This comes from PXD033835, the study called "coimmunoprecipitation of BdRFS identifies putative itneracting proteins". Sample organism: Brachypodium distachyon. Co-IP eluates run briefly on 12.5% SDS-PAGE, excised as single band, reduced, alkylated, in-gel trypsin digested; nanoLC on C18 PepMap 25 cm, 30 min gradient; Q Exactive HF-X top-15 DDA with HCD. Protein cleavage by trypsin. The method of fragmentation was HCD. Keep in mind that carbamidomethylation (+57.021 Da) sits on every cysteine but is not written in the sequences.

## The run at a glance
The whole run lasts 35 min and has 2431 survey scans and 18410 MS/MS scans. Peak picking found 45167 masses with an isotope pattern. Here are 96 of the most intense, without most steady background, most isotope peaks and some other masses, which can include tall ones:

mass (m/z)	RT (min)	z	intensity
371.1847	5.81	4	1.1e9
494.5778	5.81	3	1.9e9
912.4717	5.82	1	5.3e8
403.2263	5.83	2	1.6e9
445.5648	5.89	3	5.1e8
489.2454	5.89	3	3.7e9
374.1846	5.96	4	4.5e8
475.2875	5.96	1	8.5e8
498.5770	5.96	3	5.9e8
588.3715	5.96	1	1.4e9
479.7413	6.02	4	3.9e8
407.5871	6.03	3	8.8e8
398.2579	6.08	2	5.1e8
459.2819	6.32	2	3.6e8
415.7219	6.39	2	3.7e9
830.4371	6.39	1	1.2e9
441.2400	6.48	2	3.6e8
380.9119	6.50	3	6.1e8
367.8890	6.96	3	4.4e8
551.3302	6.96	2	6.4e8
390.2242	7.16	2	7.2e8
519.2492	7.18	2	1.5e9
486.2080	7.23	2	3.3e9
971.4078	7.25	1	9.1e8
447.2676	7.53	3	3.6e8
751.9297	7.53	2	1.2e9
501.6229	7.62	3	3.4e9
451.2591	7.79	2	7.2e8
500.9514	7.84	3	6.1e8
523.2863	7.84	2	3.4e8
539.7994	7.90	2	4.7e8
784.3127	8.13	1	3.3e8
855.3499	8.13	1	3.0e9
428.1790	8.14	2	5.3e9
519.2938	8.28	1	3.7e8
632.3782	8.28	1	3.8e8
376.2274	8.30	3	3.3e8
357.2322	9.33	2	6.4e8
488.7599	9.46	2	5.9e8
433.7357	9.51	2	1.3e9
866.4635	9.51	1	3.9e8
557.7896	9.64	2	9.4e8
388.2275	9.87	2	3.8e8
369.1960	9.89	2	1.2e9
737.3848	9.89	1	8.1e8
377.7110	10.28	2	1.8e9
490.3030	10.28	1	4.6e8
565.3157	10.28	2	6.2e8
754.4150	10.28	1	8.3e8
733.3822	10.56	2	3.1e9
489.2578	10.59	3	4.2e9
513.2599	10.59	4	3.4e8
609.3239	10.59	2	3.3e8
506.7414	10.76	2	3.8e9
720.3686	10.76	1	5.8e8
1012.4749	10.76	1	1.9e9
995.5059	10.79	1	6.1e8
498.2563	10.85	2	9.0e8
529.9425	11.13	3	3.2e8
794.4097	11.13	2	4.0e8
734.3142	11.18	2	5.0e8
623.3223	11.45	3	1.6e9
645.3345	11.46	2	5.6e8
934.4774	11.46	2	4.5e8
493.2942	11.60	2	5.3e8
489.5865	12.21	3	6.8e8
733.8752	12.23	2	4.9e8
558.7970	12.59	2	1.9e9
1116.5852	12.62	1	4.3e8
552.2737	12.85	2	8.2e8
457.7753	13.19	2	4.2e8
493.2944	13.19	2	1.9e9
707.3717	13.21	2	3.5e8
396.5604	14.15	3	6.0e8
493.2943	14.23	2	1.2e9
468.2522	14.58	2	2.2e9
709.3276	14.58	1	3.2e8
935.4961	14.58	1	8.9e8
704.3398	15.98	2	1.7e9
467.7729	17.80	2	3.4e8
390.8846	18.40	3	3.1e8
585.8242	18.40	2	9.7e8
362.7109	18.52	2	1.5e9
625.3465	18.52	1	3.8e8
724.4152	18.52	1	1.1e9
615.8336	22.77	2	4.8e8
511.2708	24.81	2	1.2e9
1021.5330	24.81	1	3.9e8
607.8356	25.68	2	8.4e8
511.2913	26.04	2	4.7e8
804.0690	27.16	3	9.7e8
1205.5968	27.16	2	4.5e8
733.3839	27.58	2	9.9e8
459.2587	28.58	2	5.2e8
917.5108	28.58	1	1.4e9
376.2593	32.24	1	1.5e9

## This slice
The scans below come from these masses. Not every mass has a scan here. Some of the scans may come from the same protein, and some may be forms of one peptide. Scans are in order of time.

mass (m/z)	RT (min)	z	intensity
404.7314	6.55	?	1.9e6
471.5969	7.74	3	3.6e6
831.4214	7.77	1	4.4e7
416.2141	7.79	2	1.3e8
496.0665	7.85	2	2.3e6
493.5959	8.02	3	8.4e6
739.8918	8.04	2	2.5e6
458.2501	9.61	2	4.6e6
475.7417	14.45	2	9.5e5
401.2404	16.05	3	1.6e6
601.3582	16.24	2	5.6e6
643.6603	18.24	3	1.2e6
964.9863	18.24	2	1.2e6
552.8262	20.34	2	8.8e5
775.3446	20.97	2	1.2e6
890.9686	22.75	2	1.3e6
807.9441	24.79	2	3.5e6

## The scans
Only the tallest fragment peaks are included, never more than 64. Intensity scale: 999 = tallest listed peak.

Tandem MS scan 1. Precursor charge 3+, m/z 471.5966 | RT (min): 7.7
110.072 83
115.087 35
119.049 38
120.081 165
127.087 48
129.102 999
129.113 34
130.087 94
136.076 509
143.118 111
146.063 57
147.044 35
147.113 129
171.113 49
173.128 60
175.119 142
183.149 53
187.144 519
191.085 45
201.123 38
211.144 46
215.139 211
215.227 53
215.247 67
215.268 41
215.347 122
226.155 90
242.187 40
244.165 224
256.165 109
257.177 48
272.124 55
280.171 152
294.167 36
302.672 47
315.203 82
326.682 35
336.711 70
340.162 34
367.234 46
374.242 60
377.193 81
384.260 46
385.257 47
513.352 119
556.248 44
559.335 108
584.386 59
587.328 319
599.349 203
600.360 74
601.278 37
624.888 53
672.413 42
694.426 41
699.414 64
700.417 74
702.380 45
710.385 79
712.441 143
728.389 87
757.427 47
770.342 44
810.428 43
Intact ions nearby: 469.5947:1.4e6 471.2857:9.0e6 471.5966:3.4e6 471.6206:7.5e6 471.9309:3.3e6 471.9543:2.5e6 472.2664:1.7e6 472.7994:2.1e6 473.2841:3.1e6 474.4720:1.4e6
Proposed sequence: IKEDDIDAPLRK
Certainty: 90%
Alternatives: none
Protein: Prolyl endopeptidase (LOC100840983, A0A0Q3KZN1)
Interpreted peaks:
y1-H2O	129.102
immonium R	129.113
y1-NH3	130.087
y1	147.113
b2	242.187
y4(2+)	257.177
y4	513.352
y5	584.386
b5	601.278
y6	699.414

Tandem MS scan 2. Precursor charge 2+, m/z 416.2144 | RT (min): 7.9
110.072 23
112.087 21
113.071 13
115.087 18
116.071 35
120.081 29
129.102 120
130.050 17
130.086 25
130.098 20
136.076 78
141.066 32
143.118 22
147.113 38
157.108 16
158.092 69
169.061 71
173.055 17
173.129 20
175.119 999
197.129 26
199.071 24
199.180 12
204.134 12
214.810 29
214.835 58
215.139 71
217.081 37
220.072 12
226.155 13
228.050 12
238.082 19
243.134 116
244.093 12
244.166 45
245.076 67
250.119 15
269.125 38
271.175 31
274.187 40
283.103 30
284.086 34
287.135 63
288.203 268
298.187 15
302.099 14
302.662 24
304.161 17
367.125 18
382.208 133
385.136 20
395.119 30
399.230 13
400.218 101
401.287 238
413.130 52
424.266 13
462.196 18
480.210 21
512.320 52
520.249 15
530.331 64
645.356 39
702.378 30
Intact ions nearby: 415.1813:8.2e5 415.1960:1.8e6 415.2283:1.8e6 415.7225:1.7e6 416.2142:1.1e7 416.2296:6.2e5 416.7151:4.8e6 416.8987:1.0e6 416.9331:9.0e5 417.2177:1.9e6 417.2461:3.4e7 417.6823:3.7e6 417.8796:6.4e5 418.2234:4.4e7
Proposed sequence: ADDEILR
Certainty: 85%
Alternatives: none of these 15%
Protein: Formin-like protein (LOC100841717, I1HU84)
Interpreted peaks:
immonium R-NH3	112.087
y1-H2O	157.108
y1-NH3	158.092
b2-H2O	169.061
y1	175.119
internal EI-CO	215.139
internal DE-CO	217.081
internal EI	243.134
internal DE	245.076
y2-NH3	271.175
b3-H2O	284.086
y2	288.203
b3	302.099
y3	401.287
b4-H2O	413.130
y4-H2O	512.320
y4	530.331
y5	645.356

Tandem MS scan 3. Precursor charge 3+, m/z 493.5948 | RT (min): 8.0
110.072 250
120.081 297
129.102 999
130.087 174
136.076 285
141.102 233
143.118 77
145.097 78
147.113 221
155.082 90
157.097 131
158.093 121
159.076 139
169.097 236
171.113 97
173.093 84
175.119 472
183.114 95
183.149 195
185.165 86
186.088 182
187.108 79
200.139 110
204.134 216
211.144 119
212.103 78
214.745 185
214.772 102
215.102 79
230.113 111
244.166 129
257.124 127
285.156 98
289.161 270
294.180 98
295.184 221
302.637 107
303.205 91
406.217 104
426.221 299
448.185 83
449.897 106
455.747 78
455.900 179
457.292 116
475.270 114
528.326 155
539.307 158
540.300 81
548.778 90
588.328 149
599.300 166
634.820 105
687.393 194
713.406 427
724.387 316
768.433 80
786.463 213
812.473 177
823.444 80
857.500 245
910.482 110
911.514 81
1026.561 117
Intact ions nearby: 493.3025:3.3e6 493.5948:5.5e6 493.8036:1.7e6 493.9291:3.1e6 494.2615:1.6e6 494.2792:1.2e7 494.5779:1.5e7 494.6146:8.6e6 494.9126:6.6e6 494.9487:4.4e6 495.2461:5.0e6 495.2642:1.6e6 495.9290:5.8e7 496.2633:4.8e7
Proposed sequence: LPATGESVGQLHGGR
Certainty: 99%
Alternatives: none
Protein: Prolyl endopeptidase (LOC100840983, A0A0Q3KZN1)
Interpreted peaks:
immonium H	110.072
y1-NH3	158.093
y1	175.119
a2	183.149
b2	211.144
internal ATG-H2O	212.103
internal ATG	230.113
internal VGQ	285.156
y3	289.161
y4	426.221
y9(2+)	455.747
y14(3+)	455.900
y5	539.307
y11(2+)	548.778
y12(2+)	599.300
y13(2+)	634.820
y7	724.387
y8	823.444
y9	910.482
Apparently also in the isolation window: KAVVLWNR [z=2] - b2 200.139, y4 588.328, y5 687.393, y6 786.463, y7 857.500

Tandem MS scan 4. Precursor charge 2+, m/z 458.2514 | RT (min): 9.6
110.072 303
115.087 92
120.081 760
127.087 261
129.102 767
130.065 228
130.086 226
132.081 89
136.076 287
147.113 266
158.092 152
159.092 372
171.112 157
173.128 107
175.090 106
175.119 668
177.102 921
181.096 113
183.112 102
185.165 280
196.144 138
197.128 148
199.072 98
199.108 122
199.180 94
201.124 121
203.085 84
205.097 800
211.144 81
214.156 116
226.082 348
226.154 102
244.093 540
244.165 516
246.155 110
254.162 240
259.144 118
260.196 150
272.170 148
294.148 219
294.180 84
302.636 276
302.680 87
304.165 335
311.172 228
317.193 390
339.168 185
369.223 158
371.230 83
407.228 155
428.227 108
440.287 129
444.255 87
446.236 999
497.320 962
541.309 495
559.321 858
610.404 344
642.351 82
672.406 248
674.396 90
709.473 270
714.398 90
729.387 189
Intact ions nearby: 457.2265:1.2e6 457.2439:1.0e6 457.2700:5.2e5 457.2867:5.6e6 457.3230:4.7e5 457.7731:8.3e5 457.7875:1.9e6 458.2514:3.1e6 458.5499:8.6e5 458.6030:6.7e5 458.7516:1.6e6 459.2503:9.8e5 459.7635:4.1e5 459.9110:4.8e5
Proposed sequence: ENIIEAAR
Certainty: 99%
Alternatives: none
Protein: Aminotransferase class I/classII large domain-containing protein (LOC100831819, I1H0G5)
Interpreted peaks:
y1-NH3	158.092
y1	175.119
b2-H2O	226.082
b2	244.093
y2	246.155
y3	317.193
b3-H2O	339.168
y4-H2O	428.227
y4	446.236
y5-H2O	541.309
y5	559.321
y6	672.406

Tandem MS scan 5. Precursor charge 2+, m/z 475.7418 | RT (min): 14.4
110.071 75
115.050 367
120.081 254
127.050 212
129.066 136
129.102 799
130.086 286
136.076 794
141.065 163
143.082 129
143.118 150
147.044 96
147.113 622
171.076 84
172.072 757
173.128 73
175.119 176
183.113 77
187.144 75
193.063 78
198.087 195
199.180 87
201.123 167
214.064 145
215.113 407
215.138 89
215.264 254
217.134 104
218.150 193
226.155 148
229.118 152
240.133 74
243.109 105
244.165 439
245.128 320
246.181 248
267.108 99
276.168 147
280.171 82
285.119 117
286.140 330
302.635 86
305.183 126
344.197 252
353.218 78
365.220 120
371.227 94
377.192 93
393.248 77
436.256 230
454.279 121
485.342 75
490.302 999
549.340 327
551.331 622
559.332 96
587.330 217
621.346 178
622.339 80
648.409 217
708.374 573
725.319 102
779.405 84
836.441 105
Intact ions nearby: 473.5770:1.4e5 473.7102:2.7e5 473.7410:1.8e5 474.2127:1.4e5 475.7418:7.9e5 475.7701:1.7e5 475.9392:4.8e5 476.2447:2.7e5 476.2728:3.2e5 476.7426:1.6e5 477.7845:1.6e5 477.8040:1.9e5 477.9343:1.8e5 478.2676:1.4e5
Proposed sequence: GGGASMPFVK
Certainty: 99%
Alternatives: none
Protein: Peptidase A1 domain-containing protein (LOC100846762, I1IH33)
Interpreted peaks:
b2	115.050
immonium F	120.081
y1-H2O	129.102
y1-NH3	130.086
y1	147.113
b3	172.072
a4	215.113
b4	243.109
y2	246.181
internal PFV	344.197
y3	393.248
y4	490.302
y5	621.346
y6	708.374
y7	779.405
y8	836.441

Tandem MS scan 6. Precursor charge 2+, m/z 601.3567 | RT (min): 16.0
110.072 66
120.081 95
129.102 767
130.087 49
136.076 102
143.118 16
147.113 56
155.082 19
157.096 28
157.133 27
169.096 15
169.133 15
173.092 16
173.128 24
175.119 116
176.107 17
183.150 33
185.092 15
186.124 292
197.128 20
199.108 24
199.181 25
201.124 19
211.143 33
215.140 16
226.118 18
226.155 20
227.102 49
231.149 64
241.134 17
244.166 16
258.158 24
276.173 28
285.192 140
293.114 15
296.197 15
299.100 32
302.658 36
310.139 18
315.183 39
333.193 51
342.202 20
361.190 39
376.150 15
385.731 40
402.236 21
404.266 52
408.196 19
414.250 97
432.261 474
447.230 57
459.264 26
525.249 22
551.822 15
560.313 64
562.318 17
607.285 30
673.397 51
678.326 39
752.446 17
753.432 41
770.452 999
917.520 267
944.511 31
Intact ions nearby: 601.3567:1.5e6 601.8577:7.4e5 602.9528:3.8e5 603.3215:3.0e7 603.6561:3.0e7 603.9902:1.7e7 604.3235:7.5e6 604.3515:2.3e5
Proposed sequence: VGKFPLLANSR
Certainty: 99%
Alternatives: none
Protein: Dihydrolipoyl dehydrogenase (LOC100823154, I1HF32)
Interpreted peaks:
immonium F	120.081
a2	129.102
b2	157.096
y1	175.119
internal PL-CO	183.150
internal GK	186.124
internal PL	211.143
internal KF	276.173
b3	285.192
internal GKF	333.193
y7(2+)	385.731
a4	404.266
b4-H2O	414.250
b4	432.261
y4	447.230
y8(2+)	459.264
y10(2+)	551.822
y5	560.313
y6	673.397
y7-H2O	752.446
y7-NH3	753.432
y7	770.452
y8	917.520

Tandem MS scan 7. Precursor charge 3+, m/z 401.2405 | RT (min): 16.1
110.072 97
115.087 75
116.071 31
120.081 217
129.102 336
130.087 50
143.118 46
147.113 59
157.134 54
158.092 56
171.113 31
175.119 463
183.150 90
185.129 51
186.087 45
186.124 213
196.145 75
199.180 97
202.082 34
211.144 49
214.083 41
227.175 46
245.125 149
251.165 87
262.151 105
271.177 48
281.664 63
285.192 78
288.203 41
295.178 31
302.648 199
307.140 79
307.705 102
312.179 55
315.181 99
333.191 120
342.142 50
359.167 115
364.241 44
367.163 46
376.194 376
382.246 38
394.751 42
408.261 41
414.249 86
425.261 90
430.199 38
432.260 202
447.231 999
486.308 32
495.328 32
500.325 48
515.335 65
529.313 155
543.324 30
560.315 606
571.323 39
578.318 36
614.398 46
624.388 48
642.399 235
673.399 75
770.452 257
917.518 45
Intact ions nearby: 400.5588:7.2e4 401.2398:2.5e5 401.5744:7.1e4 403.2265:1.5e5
Same neutral mass as scan 6, at another charge and at about the same time. Shared peaks include scan 6's b3, b4, y1, y4, y5, y6, y7 and y8.
Proposed sequence: VGKFPLLANSR
Certainty: 99%
Alternatives: none
Protein: Dihydrolipoyl dehydrogenase (LOC100823154, I1HF32)
Interpreted peaks:
immonium F	120.081
a2	129.102
internal LA-CO	157.134
y1-NH3	158.092
y1	175.119
internal PL-CO	183.150
internal LA	185.129
internal AN	186.087
internal GK	186.124
internal LL-CO	199.180
internal NS	202.082
internal PL	211.144
internal LL	227.175
y2-NH3	245.125
y2	262.151
b3	285.192
internal GKF	333.191
y3-NH3	359.167
y3	376.194
b4-H2O	414.249
b4	432.260
y4	447.231
internal KFPL	486.308
b5	529.313
y5	560.315
b6-H2O	624.388
b6	642.399
y6	673.399
y7	770.452
y8	917.518

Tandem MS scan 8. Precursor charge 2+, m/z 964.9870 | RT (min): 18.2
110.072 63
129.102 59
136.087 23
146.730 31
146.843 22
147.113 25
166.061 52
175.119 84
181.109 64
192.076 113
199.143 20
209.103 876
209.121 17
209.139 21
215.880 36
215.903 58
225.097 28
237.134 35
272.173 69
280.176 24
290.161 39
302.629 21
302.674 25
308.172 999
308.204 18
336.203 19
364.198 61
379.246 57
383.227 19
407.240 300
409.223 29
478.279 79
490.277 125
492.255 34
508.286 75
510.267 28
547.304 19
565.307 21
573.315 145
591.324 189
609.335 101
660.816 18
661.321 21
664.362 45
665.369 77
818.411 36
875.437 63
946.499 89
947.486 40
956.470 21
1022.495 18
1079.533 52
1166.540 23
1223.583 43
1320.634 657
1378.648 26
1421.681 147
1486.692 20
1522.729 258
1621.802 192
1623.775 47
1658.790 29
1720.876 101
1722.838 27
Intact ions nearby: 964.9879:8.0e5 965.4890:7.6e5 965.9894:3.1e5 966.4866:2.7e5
Proposed sequence: AHVVTTPGSGFGPGGEGFVR
Certainty: 99%
Alternatives: none
Protein: Aminotransferase class I/classII large domain-containing protein (LOC100831819, I1H0G5)
Interpreted peaks:
immonium H	110.072
y1	175.119
a2	181.109
internal VV	199.143
b2	209.103
internal HV-CO	209.139
internal HV	237.134
a3	280.176
b3-H2O	290.161
b3	308.172
internal HVV	336.203
a4	379.246
b4	407.240
y4	478.279
b5-H2O	490.277
b5	508.286
b6-H2O	591.324
b6	609.335
y14(2+)	660.816
y14(2+) 13C	661.321
y8	818.411
y9	875.437
prec-NH3(2+)	956.470
y10	1022.495
y11	1079.533
y13	1223.583
y14	1320.634
y15	1421.681
y16	1522.729
y17	1621.802
y18	1720.876

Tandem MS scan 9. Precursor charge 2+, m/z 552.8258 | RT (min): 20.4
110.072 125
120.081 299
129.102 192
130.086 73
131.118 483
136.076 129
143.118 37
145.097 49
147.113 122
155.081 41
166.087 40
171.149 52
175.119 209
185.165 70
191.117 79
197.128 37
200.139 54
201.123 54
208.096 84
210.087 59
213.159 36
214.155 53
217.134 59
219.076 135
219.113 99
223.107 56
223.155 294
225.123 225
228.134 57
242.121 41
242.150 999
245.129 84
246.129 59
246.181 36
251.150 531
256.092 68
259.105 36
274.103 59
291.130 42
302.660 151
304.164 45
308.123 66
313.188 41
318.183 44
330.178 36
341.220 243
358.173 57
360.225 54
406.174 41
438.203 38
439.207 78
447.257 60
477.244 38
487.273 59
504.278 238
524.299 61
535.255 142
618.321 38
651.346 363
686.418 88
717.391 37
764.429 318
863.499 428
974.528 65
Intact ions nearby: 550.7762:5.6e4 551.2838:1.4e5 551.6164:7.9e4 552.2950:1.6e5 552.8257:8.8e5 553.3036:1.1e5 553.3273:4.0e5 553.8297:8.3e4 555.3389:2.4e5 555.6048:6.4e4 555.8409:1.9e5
Proposed sequence: LQVLFGSNVK
Certainty: 99%
Alternatives: none
Protein: Aminotransferase class I/classII large domain-containing protein (LOC100831819, I1H0G5)
Interpreted peaks:
immonium F	120.081
y1-H2O	129.102
y1-NH3	130.086
y1	147.113
internal VL-CO	185.165
internal QV-CO	200.139
internal VL	213.159
a2	214.155
b2-NH3	225.123
internal QV	228.134
b2	242.150
y2	246.181
internal GSN	259.105
internal LFG	318.183
b3	341.220
internal GSNV	358.173
y3	360.225
internal FGSN	406.174
y4	447.257
y9-H2O(2+)	487.273
y5	504.278
y6	651.346
y7	764.429
y8	863.499
y9-NH3	974.528

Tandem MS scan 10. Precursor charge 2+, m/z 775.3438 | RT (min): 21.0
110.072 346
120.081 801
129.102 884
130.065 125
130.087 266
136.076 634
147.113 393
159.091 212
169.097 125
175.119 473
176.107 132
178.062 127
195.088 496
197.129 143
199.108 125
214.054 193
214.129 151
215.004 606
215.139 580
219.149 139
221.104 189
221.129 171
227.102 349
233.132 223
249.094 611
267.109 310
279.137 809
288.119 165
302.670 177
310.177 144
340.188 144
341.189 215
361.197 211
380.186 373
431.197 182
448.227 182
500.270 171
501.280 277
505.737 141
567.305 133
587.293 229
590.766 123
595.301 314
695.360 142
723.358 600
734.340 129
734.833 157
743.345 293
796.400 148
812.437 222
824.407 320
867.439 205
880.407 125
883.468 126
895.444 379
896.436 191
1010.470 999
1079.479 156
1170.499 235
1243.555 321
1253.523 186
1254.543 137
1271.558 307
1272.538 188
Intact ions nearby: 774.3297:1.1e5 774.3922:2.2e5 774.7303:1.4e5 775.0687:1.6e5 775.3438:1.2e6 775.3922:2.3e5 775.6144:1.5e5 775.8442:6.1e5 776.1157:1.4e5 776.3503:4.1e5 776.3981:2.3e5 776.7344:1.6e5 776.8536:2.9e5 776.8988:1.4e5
Proposed sequence: GRFSFQTADCTM(+15.99)L
Certainty: 99%
Alternatives: none
Protein: Peptidase A1 domain-containing protein (LOC100846762, I1IH33)
Interpreted peaks:
immonium F	120.081
b2	214.129
y2-CH4SO	215.139
y2	279.137
internal TAD	288.119
b3	361.197
y3	380.186
b4	448.227
b9(2+)	505.737
a5	567.305
b5	595.301
a6	695.360
b6	723.358
prec-CH4SO(2+)	743.345
b7	824.407
b8	895.444
b9	1010.470
b10	1170.499
a11	1243.555
b11	1271.558

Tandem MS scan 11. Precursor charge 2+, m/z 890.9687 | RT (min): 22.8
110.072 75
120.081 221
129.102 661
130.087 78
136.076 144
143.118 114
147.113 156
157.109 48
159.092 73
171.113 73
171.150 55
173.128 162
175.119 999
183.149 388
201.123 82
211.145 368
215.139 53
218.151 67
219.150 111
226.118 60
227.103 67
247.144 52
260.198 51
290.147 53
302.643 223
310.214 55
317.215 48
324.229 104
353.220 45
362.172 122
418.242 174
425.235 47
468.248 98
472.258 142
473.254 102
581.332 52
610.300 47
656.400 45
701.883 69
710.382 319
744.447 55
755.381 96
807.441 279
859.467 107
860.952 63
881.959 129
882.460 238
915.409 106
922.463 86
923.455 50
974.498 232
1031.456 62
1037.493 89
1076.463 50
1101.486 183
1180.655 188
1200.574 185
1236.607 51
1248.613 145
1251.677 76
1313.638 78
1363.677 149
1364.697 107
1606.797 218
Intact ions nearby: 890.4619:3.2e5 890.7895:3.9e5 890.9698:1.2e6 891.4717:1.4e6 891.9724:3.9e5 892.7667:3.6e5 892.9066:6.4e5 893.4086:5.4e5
Proposed sequence: no confident match

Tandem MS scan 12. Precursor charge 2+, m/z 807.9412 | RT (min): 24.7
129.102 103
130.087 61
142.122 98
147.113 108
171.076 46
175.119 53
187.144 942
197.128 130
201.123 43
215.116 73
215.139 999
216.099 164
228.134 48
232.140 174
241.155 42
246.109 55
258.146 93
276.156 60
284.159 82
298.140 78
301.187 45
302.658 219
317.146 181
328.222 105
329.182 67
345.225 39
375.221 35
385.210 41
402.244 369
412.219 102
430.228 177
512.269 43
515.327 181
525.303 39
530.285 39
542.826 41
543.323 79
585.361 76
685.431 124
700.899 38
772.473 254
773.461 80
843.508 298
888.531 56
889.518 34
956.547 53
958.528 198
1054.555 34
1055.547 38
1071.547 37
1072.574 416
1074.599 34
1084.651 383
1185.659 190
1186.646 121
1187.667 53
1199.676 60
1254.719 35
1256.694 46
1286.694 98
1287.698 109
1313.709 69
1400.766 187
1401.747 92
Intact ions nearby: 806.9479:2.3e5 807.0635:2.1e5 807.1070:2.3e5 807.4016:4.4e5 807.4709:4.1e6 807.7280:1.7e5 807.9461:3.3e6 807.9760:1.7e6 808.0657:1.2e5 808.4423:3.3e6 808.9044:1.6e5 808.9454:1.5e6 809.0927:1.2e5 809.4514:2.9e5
Proposed sequence: ITSGALNDASGLIGLGR
Certainty: 90%
Alternatives: none
Protein: Peptidase A1 domain-containing protein (LOC100846762, I1IH33)
Interpreted peaks:
y1	175.119
a2	187.144
b2-H2O	197.128
y2-NH3	215.116
b2	215.139
internal SGA	216.099
internal LN	228.134
y2	232.140
internal TSG	246.109
internal SGL	258.146
b3-H2O	284.159
internal TSGA	317.146
internal SGAL	329.182
y3	345.225
y4	402.244
b5-H2O	412.219
b5	430.228
y5	515.327
b6-H2O	525.303
b6	543.323
y7	685.431
y8	772.473
y9	843.508
y10	958.528
y11-H2O	1054.555
y11-NH3	1055.547
y11	1072.574
y12	1185.659
y13	1256.694
y14	1313.709
y15	1400.766

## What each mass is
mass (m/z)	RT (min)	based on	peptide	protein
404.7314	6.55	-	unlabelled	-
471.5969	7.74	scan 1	IKEDDIDAPLRK	Prolyl endopeptidase (A0A0Q3KZN1)
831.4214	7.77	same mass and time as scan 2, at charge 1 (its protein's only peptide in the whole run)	ADDEILR	Formin-like protein (I1HU84) (rests on one peptide)
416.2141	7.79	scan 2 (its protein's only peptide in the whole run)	ADDEILR	Formin-like protein (I1HU84) (rests on one peptide)
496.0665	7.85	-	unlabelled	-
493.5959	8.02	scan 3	LPATGESVGQLHGGR	Prolyl endopeptidase (A0A0Q3KZN1)
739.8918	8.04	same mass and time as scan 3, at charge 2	LPATGESVGQLHGGR	Prolyl endopeptidase (A0A0Q3KZN1)
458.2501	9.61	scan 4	ENIIEAAR	Aminotransferase class I/classII large domain-containing protein (I1H0G5)
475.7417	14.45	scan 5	GGGASMPFVK	Peptidase A1 domain-containing protein (I1IH33)
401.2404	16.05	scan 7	VGKFPLLANSR	Dihydrolipoyl dehydrogenase (I1HF32)
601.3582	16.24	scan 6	VGKFPLLANSR	Dihydrolipoyl dehydrogenase (I1HF32)
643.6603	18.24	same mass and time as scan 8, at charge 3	AHVVTTPGSGFGPGGEGFVR	Aminotransferase class I/classII large domain-containing protein (I1H0G5)
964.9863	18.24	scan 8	AHVVTTPGSGFGPGGEGFVR	Aminotransferase class I/classII large domain-containing protein (I1H0G5)
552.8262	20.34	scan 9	LQVLFGSNVK	Aminotransferase class I/classII large domain-containing protein (I1H0G5)
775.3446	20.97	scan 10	GRFSFQTADCTM(+15.99)L	Peptidase A1 domain-containing protein (I1IH33)
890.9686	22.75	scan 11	unlabelled	-
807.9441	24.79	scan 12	ITSGALNDASGLIGLGR	Peptidase A1 domain-containing protein (I1IH33)

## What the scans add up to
- Scans 1 and 3: 2 peptides of Prolyl endopeptidase (LOC100840983, A0A0Q3KZN1). These scans cover residues 129-140 and 417-431 of its 768 residues.
- Scans 4, 8 and 9: 3 peptides of Aminotransferase class I/classII large domain-containing protein (LOC100831819, I1H0G5). These scans cover residues 161-170, 411-430 and 438-445 of its 452 residues.
- Scans 5, 10 and 12: 3 peptides of Peptidase A1 domain-containing protein (LOC100846762, I1IH33). These scans cover residues 204-220, 261-270 and 430-442 of its 442 residues.